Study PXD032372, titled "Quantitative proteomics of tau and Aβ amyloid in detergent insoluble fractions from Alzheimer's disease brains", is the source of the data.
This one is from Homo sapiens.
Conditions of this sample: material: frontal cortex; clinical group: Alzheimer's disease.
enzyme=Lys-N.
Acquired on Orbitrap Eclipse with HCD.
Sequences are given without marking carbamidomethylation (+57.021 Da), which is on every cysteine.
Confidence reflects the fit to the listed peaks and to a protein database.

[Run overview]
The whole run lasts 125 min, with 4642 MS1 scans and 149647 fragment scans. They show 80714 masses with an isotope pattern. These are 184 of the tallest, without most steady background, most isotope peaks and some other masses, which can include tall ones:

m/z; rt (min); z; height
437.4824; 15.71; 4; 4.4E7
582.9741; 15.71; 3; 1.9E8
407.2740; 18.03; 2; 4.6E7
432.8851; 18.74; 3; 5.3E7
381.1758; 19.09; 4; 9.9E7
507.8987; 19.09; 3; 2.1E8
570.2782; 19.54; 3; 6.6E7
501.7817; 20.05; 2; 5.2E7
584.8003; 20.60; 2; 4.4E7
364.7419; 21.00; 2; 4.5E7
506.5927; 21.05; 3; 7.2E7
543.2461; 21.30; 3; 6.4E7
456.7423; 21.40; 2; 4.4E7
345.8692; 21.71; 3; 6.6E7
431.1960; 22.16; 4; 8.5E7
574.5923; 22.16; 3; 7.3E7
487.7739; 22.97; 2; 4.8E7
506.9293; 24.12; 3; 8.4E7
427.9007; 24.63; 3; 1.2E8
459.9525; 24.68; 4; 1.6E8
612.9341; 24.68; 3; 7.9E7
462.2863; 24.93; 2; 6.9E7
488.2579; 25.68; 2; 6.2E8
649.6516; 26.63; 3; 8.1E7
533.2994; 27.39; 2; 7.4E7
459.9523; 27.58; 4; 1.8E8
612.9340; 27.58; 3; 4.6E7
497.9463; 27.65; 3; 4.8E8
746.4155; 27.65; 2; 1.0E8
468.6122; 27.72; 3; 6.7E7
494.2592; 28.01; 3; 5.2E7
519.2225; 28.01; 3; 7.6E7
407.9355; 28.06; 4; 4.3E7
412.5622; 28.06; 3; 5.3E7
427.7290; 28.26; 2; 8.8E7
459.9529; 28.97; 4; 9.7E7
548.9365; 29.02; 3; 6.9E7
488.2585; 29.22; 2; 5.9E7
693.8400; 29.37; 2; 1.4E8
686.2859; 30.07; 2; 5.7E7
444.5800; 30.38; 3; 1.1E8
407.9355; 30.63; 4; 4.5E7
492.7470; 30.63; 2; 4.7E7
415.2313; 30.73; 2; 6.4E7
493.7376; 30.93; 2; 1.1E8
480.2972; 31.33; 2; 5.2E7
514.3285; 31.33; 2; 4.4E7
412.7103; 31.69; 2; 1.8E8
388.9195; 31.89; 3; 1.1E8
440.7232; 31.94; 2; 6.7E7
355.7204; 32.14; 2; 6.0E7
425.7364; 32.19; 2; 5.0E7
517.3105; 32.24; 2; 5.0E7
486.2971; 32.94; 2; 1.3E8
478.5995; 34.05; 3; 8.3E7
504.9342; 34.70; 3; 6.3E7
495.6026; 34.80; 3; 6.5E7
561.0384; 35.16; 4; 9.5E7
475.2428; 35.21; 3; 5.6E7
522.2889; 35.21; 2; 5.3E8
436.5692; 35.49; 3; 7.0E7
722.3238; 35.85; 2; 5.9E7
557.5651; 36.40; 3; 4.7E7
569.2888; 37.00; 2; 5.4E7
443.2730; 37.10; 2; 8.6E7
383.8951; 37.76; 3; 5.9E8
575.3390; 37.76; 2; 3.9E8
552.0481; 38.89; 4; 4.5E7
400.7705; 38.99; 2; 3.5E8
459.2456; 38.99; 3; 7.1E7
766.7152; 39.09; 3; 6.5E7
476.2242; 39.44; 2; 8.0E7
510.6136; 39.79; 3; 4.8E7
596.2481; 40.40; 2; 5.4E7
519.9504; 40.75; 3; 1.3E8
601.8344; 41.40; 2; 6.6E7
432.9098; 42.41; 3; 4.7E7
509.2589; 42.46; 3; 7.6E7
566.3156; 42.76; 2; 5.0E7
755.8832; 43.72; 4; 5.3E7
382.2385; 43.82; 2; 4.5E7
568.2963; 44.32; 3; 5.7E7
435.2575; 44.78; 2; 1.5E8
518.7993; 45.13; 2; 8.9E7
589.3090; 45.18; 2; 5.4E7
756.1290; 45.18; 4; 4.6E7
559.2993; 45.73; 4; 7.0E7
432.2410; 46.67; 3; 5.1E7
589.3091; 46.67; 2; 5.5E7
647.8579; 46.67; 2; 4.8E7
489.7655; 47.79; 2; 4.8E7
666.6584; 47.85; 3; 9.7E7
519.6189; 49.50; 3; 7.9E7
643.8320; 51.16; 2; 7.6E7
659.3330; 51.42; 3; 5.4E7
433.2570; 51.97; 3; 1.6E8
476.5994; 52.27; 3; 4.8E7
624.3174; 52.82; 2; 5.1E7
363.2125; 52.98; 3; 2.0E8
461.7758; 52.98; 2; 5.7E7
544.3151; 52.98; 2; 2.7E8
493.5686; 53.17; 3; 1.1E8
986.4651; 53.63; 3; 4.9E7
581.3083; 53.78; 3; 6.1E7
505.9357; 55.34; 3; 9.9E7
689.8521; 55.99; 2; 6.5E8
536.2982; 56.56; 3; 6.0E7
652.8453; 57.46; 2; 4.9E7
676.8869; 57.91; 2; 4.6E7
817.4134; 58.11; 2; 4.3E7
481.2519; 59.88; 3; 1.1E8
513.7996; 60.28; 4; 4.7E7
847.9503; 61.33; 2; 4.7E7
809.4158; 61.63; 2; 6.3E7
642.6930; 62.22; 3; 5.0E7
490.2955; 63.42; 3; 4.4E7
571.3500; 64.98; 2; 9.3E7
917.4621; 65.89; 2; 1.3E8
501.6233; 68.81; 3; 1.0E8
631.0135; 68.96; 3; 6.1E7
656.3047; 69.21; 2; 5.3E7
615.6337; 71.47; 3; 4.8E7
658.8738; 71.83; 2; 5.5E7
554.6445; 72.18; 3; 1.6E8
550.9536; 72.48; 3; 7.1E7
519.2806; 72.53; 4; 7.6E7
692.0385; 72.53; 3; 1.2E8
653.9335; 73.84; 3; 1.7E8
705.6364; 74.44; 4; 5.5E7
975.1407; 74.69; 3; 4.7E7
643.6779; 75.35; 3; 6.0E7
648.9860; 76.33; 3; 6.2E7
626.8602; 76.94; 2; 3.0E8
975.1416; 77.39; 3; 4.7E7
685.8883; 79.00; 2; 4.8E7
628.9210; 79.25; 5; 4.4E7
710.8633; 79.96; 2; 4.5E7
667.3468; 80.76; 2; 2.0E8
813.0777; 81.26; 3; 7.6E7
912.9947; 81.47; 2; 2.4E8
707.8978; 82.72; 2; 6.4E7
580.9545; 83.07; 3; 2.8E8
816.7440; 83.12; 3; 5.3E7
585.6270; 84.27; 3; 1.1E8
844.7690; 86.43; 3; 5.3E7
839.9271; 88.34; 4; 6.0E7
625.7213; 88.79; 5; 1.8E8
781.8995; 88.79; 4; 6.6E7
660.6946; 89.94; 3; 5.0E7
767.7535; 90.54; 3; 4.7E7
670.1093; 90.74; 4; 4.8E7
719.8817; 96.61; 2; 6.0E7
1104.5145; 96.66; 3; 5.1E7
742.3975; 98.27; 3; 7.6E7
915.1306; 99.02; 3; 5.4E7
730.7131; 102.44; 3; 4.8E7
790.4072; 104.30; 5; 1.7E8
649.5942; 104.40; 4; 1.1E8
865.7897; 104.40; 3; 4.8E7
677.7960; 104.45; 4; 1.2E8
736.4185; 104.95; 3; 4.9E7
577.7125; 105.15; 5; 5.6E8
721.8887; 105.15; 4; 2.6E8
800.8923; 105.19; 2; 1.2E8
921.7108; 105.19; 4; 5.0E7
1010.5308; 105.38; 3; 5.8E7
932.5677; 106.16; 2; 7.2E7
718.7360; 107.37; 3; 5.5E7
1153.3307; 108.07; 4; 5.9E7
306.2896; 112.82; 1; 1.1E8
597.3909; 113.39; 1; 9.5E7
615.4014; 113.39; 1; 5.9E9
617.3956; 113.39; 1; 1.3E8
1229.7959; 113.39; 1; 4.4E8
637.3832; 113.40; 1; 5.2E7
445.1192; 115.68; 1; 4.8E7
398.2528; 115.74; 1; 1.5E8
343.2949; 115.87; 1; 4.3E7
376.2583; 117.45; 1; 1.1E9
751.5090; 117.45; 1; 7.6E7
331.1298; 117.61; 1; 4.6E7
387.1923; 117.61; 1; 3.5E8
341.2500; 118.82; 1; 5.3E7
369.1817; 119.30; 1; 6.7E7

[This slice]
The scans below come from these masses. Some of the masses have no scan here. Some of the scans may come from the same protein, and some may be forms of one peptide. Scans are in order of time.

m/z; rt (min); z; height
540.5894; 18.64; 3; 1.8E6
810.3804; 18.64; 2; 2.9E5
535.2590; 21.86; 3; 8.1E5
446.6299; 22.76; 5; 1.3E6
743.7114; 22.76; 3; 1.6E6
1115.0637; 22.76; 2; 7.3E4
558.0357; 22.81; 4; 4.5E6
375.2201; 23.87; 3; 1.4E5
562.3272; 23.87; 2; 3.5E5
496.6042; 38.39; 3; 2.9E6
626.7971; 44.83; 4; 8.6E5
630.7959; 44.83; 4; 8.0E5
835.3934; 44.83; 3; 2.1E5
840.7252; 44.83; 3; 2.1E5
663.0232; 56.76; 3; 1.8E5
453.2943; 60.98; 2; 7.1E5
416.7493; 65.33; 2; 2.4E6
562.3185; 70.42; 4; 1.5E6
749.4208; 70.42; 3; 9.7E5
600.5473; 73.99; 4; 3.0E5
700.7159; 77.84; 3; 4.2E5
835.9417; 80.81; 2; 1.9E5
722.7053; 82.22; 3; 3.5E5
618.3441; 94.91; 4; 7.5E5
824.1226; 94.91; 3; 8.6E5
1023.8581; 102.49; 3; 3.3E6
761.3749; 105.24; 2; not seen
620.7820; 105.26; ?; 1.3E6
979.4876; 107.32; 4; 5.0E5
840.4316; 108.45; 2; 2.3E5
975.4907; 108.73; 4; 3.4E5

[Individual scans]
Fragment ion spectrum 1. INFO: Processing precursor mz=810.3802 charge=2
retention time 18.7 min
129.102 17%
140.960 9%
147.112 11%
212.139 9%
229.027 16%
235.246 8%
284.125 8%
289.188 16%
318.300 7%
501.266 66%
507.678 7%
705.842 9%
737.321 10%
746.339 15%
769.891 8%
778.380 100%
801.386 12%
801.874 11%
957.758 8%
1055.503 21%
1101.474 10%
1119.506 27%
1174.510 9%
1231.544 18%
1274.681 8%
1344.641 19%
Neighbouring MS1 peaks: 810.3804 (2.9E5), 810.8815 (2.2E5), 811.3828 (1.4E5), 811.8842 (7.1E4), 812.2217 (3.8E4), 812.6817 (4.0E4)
Assignment: KM[Oxidation]LGGDEEKDPDAAK
Reliability: 99%
Competing matches: none in contention
Peak labels: prec-CH4SO^2 = 778.380, y(5) = 501.266, b(10) = 1119.506, b(10)-CH4SO = 1055.503, y(13) = 1344.641, y(12) = 1231.544, y(1)-H2O = 129.102, y(3) = 289.188, y(14)^2 = 746.339, prec-H2O^2 = 801.386, prec-NH3^2 = 801.874, y(1) = 147.112, b(14)^2 = 737.321, b(10)-H2O = 1101.474, b(2)-CH4SO = 212.139, y(11) = 1174.510, internal-PDA = 284.125

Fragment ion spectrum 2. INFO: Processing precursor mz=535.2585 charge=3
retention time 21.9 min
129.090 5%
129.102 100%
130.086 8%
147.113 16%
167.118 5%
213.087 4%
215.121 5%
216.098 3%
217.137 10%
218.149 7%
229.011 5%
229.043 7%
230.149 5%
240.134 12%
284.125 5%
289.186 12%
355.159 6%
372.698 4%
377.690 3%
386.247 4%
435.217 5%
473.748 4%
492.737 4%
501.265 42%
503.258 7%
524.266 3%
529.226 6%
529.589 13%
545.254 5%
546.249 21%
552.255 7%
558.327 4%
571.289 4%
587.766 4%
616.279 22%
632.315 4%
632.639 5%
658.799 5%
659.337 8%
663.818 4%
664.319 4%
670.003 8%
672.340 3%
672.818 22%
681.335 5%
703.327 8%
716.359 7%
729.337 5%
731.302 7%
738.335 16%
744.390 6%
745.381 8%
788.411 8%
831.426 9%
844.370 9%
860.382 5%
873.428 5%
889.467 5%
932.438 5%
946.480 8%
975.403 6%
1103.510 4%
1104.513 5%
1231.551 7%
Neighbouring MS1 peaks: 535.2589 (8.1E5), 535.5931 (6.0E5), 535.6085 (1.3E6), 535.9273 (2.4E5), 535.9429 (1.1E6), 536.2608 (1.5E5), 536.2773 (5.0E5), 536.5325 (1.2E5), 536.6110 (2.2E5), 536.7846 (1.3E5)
Against scan 1, the neutral mass is about 15.99 Da lighter. The peaks in common include that scan's y(1), y(3), y(5) and y(12). Moved by the same mass, divided by the ion's charge: that scan's b(10) to 1103.510, b(14)^2 to 729.337, y(14)^2 to 738.335.
Assignment: KMLGGDEEKDPDAAK
Reliability: 99%
Competing matches: none in contention
Peak labels: y(1)-H2O = 129.102, y(5) = 501.265, y(12)^2 = 616.279, y(13)^2 = 672.818, y(14)^2 = 738.335, y(1) = 147.113, prec-NH3^3 = 529.589, y(3) = 289.186, y(1)-NH3 = 130.086, y(2) = 218.149, y(12) = 1231.551, b(10)^2 = 552.255, internal-PDAA = 355.159, y(7) = 744.390, internal-PDA = 284.125, b(14)^2 = 729.337, y(8) = 873.428, b(8) = 860.382, b(10) iso1 = 1104.513, y(13)-H2O^2 iso1 = 664.319, y(9)-H2O^2 = 492.737, y(13)-H2O^2 = 663.818, y(7)^2 = 372.698, y(11)^2 = 587.766, b(10) = 1103.510

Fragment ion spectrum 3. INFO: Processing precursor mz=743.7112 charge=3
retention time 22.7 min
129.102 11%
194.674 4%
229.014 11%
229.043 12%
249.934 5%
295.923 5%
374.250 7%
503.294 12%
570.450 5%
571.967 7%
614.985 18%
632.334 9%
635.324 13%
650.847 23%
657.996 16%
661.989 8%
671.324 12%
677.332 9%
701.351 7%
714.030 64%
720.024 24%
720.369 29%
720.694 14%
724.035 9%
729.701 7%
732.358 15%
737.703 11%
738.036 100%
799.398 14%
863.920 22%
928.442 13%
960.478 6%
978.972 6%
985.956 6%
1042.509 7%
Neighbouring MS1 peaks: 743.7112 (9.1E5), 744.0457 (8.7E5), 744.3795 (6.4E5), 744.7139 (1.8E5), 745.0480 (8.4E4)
Assignment: KEEERQEALRQAEEERKA
Reliability: 90%
Competing matches: none in contention
Peak labels: prec-NH3^3 = 738.036, y(11)^2 = 650.847, b(14)^2 = 863.920, y(15)^3 = 614.985, y(16)^3 = 657.996, b(13)^2 = 799.398, b(15)^2 = 928.442, b(10)^2 = 635.324, y(4) = 503.294, prec-H2O^3 = 737.703, y(5) = 632.334, y(3) = 374.250, y(17)-NH3^2 = 1042.509, y(8) = 960.478

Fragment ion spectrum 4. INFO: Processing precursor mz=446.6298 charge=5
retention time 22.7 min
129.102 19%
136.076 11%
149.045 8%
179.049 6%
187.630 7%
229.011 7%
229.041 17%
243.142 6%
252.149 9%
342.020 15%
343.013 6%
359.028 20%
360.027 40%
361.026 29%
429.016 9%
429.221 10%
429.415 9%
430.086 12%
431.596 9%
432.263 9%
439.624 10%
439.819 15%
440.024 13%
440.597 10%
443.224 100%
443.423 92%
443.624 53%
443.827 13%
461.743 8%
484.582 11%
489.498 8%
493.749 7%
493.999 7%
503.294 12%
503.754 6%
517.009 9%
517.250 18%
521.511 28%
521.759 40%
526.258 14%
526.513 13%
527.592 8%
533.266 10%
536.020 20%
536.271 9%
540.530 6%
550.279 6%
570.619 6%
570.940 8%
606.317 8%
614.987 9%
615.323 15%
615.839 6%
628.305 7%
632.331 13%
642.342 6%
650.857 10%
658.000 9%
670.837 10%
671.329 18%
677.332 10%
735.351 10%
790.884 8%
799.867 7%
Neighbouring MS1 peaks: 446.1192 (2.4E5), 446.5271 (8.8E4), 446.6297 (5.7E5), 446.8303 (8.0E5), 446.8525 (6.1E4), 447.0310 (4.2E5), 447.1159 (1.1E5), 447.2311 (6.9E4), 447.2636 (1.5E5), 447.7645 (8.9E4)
The same neutral mass as scan 3, at another charge and at about the same time. Recurring here: that scan's y(4), y(5), y(11)^2, y(15)^3 and y(16)^3.
Assignment: KEEERQEALRQAEEERKA
Reliability: 90%
Competing matches: none in contention
Peak labels: prec-NH3^5 = 443.224, prec-NH3^5 iso1 = 443.423, prec-NH3^5 iso2 = 443.624, b(16)^3 = 671.329, y(10)^2 = 615.323, y(5) = 632.331, prec-NH3^5 iso3 = 443.827, y(4) = 503.294, y(11)^2 = 650.857, b(13)^3 = 533.266, y(16)^3 = 658.000, y(4)^2 = 252.149, y(15)^3 = 614.987, y(10)-H2O^2 = 606.317, b(13)-NH3^2 = 790.884, y(3)^2 = 187.630, y(4)-H2O^2 = 243.142, y(11)-NH3^2 = 642.342, y(9)-NH3^2 = 550.279

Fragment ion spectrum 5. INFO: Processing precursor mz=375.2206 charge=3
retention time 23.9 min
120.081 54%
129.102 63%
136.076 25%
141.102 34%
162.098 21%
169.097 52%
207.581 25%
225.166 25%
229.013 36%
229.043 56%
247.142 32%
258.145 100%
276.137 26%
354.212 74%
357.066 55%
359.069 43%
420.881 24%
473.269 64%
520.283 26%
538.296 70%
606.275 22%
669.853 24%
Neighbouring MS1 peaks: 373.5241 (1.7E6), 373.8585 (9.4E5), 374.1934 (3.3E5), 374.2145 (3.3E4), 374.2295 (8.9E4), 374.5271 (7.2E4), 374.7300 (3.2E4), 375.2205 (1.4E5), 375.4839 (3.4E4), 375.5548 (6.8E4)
Assignment: KPAGPSISKPAA
Reliability: 90%
Competing matches: none in contention
Peak labels: y(3) = 258.145, b(4) = 354.212, b(6) = 538.296, y(5) = 473.269, b(4)-NH3^2 = 169.097, b(6)-H2O = 520.283

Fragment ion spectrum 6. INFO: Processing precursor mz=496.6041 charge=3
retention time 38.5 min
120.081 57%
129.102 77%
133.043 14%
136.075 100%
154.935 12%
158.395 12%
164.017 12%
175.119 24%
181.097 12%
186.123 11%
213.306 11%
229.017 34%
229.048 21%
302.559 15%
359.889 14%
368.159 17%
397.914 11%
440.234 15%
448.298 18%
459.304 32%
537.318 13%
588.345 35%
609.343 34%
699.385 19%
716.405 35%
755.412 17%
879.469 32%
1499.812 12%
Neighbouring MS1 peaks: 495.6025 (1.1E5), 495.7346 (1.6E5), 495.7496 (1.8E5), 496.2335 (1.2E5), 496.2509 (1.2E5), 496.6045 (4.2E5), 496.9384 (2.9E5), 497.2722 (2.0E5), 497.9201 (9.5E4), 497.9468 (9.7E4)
Assignment: KGFYIYQEGVKR
Reliability: 99%
Competing matches: none in contention
Peak labels: Y immonium = 136.075, F immonium = 120.081, y(5) = 588.345, y(6) = 716.405, b(5) = 609.343, y(7) = 879.469, y(4) = 459.304, y(1) = 175.119, y(6)-NH3 = 699.385, internal-GFY = 368.159, y(7)^2 = 440.234, b(2) = 186.123

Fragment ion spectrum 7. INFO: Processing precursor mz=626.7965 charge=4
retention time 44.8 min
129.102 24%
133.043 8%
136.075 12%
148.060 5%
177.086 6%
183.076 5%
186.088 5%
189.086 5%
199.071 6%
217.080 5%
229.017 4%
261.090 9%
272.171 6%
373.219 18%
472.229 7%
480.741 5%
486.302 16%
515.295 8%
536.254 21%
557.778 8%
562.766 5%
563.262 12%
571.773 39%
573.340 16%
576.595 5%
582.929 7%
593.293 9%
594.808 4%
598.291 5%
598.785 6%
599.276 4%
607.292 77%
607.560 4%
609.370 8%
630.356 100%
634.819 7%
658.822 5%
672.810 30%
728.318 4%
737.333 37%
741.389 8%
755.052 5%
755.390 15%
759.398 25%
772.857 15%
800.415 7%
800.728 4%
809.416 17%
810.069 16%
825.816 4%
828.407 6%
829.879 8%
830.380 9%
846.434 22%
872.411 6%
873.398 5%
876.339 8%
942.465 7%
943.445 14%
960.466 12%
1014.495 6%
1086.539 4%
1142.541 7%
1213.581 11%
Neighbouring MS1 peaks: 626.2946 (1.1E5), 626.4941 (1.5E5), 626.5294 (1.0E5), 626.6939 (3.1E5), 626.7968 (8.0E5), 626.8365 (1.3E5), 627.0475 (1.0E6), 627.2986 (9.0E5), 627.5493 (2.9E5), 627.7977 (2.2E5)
Assignment: KEEREAEAQAAMEANSEGSLTRP
Reliability: 99%
Competing matches: none in contention
Peak labels: y(6) = 630.356, b(11)^2 = 607.292, b(10)^2 = 571.773, b(13)^2 = 737.333, b(12)^2 = 672.810, y(7) = 759.398, y(8) = 846.434, b(9)^2 = 536.254, y(3) = 373.219, y(4) = 486.302, y(5) = 573.340, b(14)^2 = 772.857, b(8) = 943.445, b(10)-NH3^2 = 563.262, y(9) = 960.466, b(11) = 1213.581, b(15)^2 iso1 = 830.380, internal-ME = 261.090, y(7)-H2O = 741.389, b(15)^2 = 829.879, b(8)^2 = 472.229, y(9)-H2O = 942.465, b(10) = 1142.541, internal-SE-H2O = 199.071, b(7) = 872.411, b(11)-NH3^2 = 598.785, y(2) = 272.171, y(10)-NH3 = 1014.495, y(9)^2 = 480.741, internal-SE = 217.080, b(10)-H2O^2 = 562.766, b(16)^2 = 873.398, b(11)-H2O^2 = 598.291, internal-SE-CO = 189.086, internal-AN = 186.088, b(13)-H2O^2 = 728.318

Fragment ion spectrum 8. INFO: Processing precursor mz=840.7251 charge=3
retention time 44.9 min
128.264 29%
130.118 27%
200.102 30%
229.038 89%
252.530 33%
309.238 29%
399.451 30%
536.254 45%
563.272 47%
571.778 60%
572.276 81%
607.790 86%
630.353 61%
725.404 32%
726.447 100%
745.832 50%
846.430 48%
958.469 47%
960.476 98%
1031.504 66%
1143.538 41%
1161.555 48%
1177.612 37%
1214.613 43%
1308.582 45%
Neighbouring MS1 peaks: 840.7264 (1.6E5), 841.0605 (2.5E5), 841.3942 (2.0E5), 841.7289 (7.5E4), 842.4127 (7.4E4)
Against scan 7, this peptide measures about 16.00 Da heavier. Shared peaks include that scan's b(9)^2, b(10)^2, y(6), y(8) and y(9).
Assignment: KEEREAEAQAAM[Oxidation]EANSEGSLTRP
Reliability: 90%
Competing matches: none in contention
Peak labels: y(9) = 960.476, y(11)-NH3^2 = 572.276, y(10) = 1031.504, y(6) = 630.353, b(10)^2 = 571.778, y(8) = 846.430, b(10)-NH3^2 = 563.272, b(9)^2 = 536.254, y(11)-NH3 = 1143.538, internal-AQ = 200.102

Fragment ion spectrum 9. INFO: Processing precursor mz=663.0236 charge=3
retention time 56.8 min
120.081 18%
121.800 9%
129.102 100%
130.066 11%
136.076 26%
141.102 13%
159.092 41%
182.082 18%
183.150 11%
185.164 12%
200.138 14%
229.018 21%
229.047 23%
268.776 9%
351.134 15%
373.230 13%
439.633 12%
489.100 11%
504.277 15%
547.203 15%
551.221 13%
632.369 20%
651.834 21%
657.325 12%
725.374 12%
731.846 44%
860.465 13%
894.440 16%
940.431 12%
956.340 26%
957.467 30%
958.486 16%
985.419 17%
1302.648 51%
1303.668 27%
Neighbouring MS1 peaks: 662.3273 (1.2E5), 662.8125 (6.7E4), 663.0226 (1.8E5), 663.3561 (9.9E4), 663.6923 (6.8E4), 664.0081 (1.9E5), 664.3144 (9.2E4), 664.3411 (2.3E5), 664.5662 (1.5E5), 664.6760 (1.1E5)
Assignment: KAIVICPTDEDLKDRTI
Reliability: 90%
Competing matches: none in contention
Peak labels: y(11) = 1302.648, y(12)^2 = 731.846, y(11)^2 = 651.834, y(5) = 632.369, y(4) = 504.277, b(2) = 200.138, y(6)^2 = 373.230

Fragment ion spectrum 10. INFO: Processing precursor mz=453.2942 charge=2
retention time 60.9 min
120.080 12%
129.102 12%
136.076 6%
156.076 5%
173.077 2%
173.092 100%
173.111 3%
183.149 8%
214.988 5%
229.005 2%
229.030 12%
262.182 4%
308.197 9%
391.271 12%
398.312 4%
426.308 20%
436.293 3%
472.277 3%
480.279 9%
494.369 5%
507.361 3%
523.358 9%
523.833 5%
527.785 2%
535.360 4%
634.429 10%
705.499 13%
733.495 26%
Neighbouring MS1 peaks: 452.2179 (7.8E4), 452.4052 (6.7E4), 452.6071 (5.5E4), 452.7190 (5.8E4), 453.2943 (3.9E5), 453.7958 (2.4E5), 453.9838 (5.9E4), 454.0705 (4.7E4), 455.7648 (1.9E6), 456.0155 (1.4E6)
Assignment: KVVVPPLPG
Reliability: 90%
Competing matches: none in contention
Peak labels: y(2) = 173.092, b(7) = 733.495, b(4) = 426.308, a(7) = 705.499, internal-PPL = 308.197, y(5) = 480.279, b(5) = 523.358, b(5)^2 = 262.182, a(4) = 398.312

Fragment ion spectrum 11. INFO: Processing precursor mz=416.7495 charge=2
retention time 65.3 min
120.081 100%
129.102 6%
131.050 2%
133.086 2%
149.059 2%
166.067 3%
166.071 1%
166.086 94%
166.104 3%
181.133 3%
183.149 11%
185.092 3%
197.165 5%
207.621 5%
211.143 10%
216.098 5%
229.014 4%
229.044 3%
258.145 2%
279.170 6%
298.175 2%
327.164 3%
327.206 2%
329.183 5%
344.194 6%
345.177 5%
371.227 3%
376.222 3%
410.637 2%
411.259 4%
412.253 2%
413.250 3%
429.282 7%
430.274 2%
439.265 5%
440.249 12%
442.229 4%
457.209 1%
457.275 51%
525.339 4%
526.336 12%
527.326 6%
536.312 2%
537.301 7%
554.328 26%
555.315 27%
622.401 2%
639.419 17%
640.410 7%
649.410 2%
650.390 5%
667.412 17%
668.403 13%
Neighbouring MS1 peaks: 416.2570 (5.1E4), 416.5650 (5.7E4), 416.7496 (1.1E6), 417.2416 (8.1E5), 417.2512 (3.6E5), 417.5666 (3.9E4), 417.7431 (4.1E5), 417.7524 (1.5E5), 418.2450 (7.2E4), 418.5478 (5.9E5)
Assignment: KTNLPIF
Reliability: 85%
Competing matches: TNKLPIF [10%]
More than one peptide fits the precursor and some of the fragments.
Peak labels under the best match: F immonium = 120.081, y(1) = 166.086, b(4) = 457.275, b(5) = 554.328, b(6) = 667.412, a(6) = 639.419, b(4)-NH3 = 440.249, a(5) = 526.336, internal-LP-CO = 183.149, internal-LP = 211.143, a(4) = 429.282, b(5)-NH3 = 537.301, b(3) = 344.194, y(2) = 279.170, internal-TNL = 329.183, b(4)-H2O = 439.265, b(6)-NH3 = 650.390, internal-TN = 216.098, b(3)-NH3 = 327.164, y(3) = 376.222

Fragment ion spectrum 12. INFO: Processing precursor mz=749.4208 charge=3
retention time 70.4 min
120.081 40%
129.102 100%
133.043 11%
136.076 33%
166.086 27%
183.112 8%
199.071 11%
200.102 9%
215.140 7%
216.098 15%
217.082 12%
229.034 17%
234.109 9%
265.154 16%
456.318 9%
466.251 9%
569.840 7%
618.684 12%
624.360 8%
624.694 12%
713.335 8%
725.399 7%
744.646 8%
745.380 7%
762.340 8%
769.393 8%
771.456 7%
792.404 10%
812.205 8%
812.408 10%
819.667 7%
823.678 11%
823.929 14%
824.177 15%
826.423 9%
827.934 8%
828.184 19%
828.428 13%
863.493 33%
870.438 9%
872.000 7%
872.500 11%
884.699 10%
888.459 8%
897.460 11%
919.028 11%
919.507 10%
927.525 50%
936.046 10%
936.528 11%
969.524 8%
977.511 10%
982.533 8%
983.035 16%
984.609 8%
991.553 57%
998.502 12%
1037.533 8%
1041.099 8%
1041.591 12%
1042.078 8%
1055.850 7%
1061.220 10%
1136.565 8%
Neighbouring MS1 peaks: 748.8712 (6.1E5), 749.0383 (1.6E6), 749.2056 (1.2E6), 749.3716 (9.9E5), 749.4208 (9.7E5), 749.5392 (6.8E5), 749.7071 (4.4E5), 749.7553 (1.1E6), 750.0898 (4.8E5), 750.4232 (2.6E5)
Assignment: KTILKDATLTALDRGQQQVF
Reliability: 90%
Competing matches: none in contention
Peak labels: b(18)^2 = 991.553, b(17)^2 = 927.525, F immonium = 120.081, b(16)^2 = 863.493, y(1) = 166.086, b(18)-NH3^2 = 983.035, y(2) = 265.154, b(4) = 456.318, b(9) = 984.609, b(11)-H2O^2 = 569.840

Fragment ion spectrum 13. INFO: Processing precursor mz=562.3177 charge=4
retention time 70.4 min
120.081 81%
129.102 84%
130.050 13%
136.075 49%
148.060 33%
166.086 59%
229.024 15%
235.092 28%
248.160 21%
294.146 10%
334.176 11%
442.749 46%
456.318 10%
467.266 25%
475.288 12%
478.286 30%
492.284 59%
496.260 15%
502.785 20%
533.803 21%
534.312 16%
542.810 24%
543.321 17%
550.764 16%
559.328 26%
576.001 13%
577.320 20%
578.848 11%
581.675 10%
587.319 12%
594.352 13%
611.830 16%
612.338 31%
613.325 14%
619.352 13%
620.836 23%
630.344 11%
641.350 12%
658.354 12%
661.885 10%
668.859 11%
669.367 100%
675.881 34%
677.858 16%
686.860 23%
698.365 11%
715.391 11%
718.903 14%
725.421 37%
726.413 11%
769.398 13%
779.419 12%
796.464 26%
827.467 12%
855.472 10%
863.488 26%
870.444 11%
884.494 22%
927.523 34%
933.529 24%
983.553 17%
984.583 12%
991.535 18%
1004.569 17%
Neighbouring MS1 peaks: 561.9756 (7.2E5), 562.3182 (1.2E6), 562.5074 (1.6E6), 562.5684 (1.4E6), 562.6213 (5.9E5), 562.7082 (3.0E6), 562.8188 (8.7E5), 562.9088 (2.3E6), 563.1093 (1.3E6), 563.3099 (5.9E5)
The same neutral mass as scan 12, in a different charge state and at about the same time. The peaks in common include that scan's b(4), b(16)^2, b(17)^2, b(18)^2 and y(1).
Assignment: KTILKDATLTALDRGQQQVF
Reliability: 90%
Competing matches: none in contention
Peak labels: F immonium = 120.081, y(1) = 166.086, b(17)^2 = 927.523, b(16)^2 = 863.488, b(18)^2 = 991.535, b(16)^3 = 576.001, b(11)^2 = 578.848, b(4) = 456.318
Further peaks fit a co-eluting peptide: KDGRISVAGVTSSNVGYLAHAIHQVTK (5+), giving y(2) = 248.160, y(4) = 475.288, y(7) = 796.464, b(8) = 827.467, b(9) = 884.494, y(8) = 933.529

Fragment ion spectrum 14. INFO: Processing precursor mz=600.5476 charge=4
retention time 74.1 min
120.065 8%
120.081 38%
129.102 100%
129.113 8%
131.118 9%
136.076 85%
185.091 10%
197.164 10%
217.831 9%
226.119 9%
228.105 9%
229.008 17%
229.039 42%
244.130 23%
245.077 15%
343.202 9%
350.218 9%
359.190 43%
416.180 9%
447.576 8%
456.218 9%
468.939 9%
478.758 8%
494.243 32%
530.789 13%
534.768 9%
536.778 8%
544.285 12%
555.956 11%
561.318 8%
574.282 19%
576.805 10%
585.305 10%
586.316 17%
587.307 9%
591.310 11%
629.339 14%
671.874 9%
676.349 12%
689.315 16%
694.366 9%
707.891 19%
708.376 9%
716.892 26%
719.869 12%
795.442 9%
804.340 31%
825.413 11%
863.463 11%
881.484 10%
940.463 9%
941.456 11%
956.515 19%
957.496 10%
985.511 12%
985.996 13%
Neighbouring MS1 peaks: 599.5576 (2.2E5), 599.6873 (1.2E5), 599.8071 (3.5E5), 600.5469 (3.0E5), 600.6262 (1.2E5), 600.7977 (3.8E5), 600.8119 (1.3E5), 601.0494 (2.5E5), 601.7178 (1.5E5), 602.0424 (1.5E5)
Assignment: KFEISAIRDLTTGYDDSQPDK
Reliability: 90%
Competing matches: none in contention
Peak labels: y(1)-H2O = 129.102, Y immonium = 136.076, y(3) = 359.190, F immonium = 120.081, y(7) = 804.340, b(13)^2 = 716.892, y(4)^2 = 244.130, b(13)-H2O^2 = 707.891, y(5) = 574.282, y(6) = 689.315, b(11)-NH3^2 = 629.339, b(9)^2 = 530.789, y(17)^2 = 941.456, b(13)-NH3^2 = 708.376, b(5)-H2O = 587.307, R immonium = 129.113

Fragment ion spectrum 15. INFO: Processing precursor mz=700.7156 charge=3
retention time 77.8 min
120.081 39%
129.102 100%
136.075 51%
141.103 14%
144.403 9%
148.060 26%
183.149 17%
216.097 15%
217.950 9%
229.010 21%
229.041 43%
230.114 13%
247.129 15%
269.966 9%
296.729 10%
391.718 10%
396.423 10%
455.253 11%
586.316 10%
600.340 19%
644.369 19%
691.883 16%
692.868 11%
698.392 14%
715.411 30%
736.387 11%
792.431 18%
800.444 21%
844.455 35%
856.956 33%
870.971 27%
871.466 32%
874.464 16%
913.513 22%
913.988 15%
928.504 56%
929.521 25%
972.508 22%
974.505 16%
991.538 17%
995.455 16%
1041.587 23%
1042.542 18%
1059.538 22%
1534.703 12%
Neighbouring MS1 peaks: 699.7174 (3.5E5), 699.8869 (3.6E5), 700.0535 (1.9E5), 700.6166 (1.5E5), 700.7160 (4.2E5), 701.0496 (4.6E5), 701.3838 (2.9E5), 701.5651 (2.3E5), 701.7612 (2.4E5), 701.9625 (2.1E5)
Assignment: KTLQEVTQLSQEAQRIVE
Reliability: 99%
Competing matches: none in contention
Peak labels: b(8) = 928.504, y(7) = 844.455, b(15)^2 iso1 = 871.466, y(6) = 715.411, b(15)^2 = 870.971, y(1) = 148.060, b(9) = 1041.587, y(9) = 1059.538, y(8) = 972.508, b(7) = 800.444, y(5) = 644.369, b(5) = 600.340, y(2) = 247.129, y(6)-NH3 = 698.392, y(12)-NH3^2 = 692.868, b(7)-H2O^2 = 391.718

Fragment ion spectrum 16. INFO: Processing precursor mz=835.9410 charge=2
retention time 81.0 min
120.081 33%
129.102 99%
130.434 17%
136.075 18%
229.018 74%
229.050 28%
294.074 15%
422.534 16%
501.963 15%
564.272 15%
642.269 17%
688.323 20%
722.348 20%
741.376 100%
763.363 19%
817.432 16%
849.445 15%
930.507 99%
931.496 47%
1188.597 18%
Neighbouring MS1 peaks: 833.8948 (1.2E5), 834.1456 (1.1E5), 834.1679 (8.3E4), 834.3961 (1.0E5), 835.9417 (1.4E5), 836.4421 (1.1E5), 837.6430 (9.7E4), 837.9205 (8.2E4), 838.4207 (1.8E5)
Assignment: KQGAPTSFLPPEASQL
Reliability: 60%
Competing matches: none in contention
Peak labels: y(7) = 741.376, b(9) = 930.507, F immonium = 120.081, b(8) = 817.432

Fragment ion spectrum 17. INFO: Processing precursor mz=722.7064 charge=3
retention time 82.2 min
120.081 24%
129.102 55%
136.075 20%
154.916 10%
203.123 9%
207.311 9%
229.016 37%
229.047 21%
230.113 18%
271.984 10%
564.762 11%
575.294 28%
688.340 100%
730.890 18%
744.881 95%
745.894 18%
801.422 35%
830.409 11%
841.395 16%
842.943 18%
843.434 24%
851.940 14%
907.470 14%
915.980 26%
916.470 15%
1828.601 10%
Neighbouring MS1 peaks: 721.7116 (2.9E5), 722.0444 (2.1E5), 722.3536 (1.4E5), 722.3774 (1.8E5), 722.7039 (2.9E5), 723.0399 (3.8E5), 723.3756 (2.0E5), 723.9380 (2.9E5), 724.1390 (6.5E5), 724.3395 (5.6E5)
Assignment: KVFGERFGGGNPELLTQMVS
Reliability: 90%
Competing matches: none in contention
Peak labels: b(13)^2 = 688.340, b(14)^2 = 744.881, b(15)^2 = 801.422, b(11)^2 = 575.294, b(17)^2 = 915.980, b(16)-NH3^2 = 843.434, F immonium = 120.081, internal-TQ = 230.113, b(16)-H2O^2 = 842.943, b(17)-NH3^2 = 907.470, b(16)^2 = 851.940

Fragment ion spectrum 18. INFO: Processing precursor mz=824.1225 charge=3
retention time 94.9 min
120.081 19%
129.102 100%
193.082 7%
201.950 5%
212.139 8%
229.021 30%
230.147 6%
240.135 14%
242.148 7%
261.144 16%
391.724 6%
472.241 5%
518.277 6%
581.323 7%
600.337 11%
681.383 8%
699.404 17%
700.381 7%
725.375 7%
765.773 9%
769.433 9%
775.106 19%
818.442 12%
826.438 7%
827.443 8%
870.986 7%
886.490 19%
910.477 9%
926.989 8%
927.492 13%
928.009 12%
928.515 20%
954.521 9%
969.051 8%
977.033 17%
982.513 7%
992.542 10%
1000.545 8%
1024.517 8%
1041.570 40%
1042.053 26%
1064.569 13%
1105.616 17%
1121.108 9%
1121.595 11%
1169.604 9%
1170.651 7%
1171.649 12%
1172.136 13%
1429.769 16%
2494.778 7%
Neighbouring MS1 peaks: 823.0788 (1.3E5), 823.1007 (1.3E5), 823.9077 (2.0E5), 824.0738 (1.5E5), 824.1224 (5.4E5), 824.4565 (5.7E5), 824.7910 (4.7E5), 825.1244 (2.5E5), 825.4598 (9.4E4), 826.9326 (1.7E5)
Relative to scan 15, the neutral mass is about 370.22 Da heavier. Shared peaks include that scan's b(5) and b(8). Shifted by that mass: that scan's y(1) to 518.277 (y(4) here), y(9) to 1429.769 (y(12) here).
Assignment: KTLQEVTQLSQEAQRIVEKLE
Reliability: 99%
Competing matches: none in contention
Peak labels: b(18)^2 = 1041.570, b(8) = 928.515, y(15)^2 = 886.490, b(17)^2 = 977.033, b(19)^2 = 1105.616, b(6) = 699.404, y(2) = 261.144, y(12) = 1429.769, b(16)^2 = 927.492, y(18)^2 = 1064.569, y(20)^2 = 1171.649, prec-NH3^3 = 818.442, b(5) = 600.337, y(19)^2 = 1121.108, b(2)-H2O = 212.139, y(14)-NH3^2 = 827.443, y(17)^2 = 1000.545, b(6)-H2O = 681.383, internal-LQ = 242.148, y(4) = 518.277, b(7)-H2O^2 = 391.724, b(2) = 230.147, internal-TLQE = 472.241

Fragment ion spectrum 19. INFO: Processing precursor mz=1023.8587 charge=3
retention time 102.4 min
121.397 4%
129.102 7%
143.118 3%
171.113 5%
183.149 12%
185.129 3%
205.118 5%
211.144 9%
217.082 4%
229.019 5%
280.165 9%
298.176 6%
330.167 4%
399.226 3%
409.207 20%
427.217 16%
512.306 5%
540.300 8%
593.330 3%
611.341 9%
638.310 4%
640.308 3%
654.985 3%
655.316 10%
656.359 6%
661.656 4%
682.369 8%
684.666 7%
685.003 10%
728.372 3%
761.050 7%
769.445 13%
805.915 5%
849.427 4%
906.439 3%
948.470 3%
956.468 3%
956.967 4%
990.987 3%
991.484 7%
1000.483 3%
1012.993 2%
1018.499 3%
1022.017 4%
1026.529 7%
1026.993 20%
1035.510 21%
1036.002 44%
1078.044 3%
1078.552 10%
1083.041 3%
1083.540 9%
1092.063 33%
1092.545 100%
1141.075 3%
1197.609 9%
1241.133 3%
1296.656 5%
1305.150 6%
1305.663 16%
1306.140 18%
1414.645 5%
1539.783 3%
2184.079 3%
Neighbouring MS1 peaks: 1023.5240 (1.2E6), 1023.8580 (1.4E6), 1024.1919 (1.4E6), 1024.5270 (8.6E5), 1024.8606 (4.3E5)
Assignment: no peptide assigned

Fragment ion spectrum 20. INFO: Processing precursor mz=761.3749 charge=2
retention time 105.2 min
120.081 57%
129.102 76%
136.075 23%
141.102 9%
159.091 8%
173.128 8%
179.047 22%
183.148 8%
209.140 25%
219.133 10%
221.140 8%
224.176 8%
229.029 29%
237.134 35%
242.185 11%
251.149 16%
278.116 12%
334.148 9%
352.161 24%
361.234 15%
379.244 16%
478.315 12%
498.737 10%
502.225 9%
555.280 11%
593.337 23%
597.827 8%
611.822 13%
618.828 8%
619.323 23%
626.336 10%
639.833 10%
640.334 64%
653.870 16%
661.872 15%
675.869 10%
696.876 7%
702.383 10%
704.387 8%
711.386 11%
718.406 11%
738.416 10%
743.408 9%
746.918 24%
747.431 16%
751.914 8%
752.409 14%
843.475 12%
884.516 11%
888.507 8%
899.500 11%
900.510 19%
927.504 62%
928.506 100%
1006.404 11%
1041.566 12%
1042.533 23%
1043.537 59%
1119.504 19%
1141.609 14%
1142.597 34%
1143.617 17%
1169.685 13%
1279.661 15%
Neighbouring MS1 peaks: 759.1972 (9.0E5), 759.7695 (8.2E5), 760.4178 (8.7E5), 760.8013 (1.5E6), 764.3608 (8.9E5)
Assignment: KDLNSDMDSILASL
Reliability: 90%
Competing matches: none in contention
Peak labels: b(10) = 1119.504, b(9) = 1006.404, y(7) = 718.406, y(2) = 219.133

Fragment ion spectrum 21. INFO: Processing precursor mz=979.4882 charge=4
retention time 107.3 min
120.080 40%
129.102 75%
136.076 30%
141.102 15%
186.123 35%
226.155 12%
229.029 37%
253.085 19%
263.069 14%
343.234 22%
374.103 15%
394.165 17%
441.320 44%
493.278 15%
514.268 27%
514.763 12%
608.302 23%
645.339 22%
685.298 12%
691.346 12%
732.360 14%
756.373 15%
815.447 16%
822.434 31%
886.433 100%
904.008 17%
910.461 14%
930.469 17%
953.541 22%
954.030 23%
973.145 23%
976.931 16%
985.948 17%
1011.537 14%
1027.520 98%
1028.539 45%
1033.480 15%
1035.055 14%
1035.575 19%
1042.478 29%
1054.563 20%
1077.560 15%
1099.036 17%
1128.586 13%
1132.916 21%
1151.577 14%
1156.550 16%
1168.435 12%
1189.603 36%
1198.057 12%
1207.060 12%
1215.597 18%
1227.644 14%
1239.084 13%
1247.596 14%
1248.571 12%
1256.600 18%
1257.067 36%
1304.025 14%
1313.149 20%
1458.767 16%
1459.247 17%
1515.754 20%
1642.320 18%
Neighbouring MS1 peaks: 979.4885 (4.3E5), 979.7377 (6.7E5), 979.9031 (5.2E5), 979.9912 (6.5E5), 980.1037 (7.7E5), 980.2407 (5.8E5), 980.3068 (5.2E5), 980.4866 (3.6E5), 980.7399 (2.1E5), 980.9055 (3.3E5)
Assignment: KKAIPPGCGDEVEEEDESILDTVIKYLPGPLQDM[Oxidation]L
Reliability: 90%
Competing matches: none in contention
Peak labels: y(8) = 886.433, b(2)^2 = 129.102, b(4) = 441.320, y(8)-CH4SO = 822.434, Y immonium = 136.076, b(19)^2 = 1042.478, internal-PGPLQD = 608.302, b(24)^2 = 1313.149, b(23)^2 = 1256.600, b(18)^2 = 985.948, y(3) = 394.165, b(20)^2 = 1099.036, b(21)^2 = 1156.550, b(18)-H2O^2 = 976.931, b(19)-H2O^2 = 1033.480, internal-PGPLQ = 493.278, y(6) = 732.360, b(23)-H2O^2 = 1247.596, b(13)^2 = 691.346, b(22)-H2O^2 = 1198.057, b(22)^2 = 1207.060

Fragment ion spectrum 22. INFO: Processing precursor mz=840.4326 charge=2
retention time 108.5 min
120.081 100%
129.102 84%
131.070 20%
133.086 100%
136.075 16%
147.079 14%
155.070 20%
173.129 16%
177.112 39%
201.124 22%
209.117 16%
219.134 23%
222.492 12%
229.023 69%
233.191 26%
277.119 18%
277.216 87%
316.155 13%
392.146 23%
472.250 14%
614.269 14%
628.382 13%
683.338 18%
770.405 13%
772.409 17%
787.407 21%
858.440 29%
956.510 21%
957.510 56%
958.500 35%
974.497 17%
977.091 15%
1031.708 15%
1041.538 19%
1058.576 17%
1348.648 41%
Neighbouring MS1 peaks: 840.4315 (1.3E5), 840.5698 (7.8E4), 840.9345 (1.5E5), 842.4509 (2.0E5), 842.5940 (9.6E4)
Assignment: KADMVIEAVFEDLSL
Reliability: 90%
Competing matches: none in contention
Peak labels: F immonium = 120.081, b(9) = 957.510, b(12) = 1348.648, b(8) = 858.440, internal-FED = 392.146, y(2) = 219.134, y(2)-H2O = 201.124, b(7) = 787.407

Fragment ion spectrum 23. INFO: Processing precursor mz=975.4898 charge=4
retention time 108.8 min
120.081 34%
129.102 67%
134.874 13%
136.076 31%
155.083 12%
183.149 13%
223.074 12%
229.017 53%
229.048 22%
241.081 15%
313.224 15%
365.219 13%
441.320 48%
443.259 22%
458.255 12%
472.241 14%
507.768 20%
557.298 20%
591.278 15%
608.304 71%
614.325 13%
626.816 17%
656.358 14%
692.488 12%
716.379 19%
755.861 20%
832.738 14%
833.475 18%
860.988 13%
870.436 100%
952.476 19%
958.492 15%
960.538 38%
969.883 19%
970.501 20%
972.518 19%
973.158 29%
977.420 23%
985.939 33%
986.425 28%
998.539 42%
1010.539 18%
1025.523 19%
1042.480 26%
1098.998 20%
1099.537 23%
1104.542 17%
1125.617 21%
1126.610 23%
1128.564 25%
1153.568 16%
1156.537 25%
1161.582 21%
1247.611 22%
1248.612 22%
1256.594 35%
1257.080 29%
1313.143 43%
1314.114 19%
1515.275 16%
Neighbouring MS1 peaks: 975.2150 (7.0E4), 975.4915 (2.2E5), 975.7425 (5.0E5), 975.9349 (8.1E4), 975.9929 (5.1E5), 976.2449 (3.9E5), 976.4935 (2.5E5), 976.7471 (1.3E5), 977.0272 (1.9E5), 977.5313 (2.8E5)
Compared with scan 21, the neutral mass is about 15.99 Da lighter. The peaks in common include that scan's b(2)^2, b(4), b(18)^2, b(19)^2, b(21)^2, b(23)^2 and b(24)^2. Moved by the same mass: that scan's y(8) to 870.436.
Assignment: KKAIPPGCGDEVEEEDESILDTVIKYLPGPLQDML
Reliability: 90%
Competing matches: none in contention
Peak labels: y(8) = 870.436, internal-PGPLQD = 608.304, b(2)^2 = 129.102, b(4) = 441.320, b(24)^2 = 1313.143, b(23)^2 = 1256.594, b(18)^2 = 985.939, Y immonium = 136.076, b(19)^2 = 1042.480, y(10)-H2O = 1128.564, b(21)^2 = 1156.537, b(18)-NH3^2 = 977.420, b(14)^2 = 755.861, b(12)^2 = 626.816, b(11) = 1153.568, b(27)^2 = 1515.275, internal-KAI = 313.224, internal-IPPG = 365.219

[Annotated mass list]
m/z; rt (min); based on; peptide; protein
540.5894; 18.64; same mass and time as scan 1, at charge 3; KM[Oxidation]LGGDEEKDPDAAK; CPLX1
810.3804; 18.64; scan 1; KM[Oxidation]LGGDEEKDPDAAK; CPLX1
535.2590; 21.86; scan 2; KMLGGDEEKDPDAAK; CPLX1
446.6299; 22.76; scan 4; KEEERQEALRQAEEERKA; CPLX1
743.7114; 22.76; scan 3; KEEERQEALRQAEEERKA; CPLX1
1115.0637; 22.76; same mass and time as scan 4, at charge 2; KEEERQEALRQAEEERKA; CPLX1
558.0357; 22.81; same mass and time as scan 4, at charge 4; KEEERQEALRQAEEERKA; CPLX1
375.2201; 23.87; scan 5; KPAGPSISKPAA; MYL6B
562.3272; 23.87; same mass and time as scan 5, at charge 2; KPAGPSISKPAA; MYL6B
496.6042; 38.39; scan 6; KGFYIYQEGVKR; HADHA
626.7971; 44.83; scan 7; KEEREAEAQAAMEANSEGSLTRP; CPLX1
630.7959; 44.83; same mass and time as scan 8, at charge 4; KEEREAEAQAAM[Oxidation]EANSEGSLTRP; CPLX1
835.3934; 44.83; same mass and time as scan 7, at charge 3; KEEREAEAQAAMEANSEGSLTRP; CPLX1
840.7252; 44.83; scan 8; KEEREAEAQAAM[Oxidation]EANSEGSLTRP; CPLX1
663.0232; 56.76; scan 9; KAIVICPTDEDLKDRTI; HNRNPUL1
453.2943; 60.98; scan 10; KVVVPPLPG; SNX3
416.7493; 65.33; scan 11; KTNLPIF; SNX3
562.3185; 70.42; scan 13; KTILKDATLTALDRGQQQVF; HADHA
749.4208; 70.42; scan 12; KTILKDATLTALDRGQQQVF; HADHA
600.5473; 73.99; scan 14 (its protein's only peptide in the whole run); KFEISAIRDLTTGYDDSQPDK; PGM2 (rests on one peptide)
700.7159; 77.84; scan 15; KTLQEVTQLSQEAQRIVE; HADHA
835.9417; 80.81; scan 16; KQGAPTSFLPPEASQL (uncertain); HNRNPUL1, if the peptide is right
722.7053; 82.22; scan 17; KVFGERFGGGNPELLTQMVS; HADHA
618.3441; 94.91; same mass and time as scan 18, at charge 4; KTLQEVTQLSQEAQRIVEKLE; HADHA
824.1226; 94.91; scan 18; KTLQEVTQLSQEAQRIVEKLE; HADHA
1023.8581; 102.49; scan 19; unassigned; -
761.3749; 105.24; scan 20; KDLNSDMDSILASL; HADHA
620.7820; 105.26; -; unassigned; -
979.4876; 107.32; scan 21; KKAIPPGCGDEVEEEDESILDTVIKYLPGPLQDM[Oxidation]L; CPLX1
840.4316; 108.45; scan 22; KADMVIEAVFEDLSL; HADHA
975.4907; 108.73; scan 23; KKAIPPGCGDEVEEEDESILDTVIKYLPGPLQDML; CPLX1

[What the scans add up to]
- Scans 1, 2, 3, 4, 7, 8, 21 and 23: 4 peptides of Complexin-1 (CPLX1, O14810). These scans cover residues 18-50 and 75-132 of its 134 residues.
- Scans 6, 12, 13, 15, 17, 18, 20 and 22: 7 peptides of Trifunctional enzyme subunit alpha, mitochondrial (HADHA, P40939). These scans cover residues 111-131, 386-405, 440-454, 605-624 and 634-659 of its 763 residues.
- Scans 10 and 11: 2 peptides of Sorting nexin-3 (SNX3, O60493). These scans cover residues 54-60 and 86-94 of its 162 residues.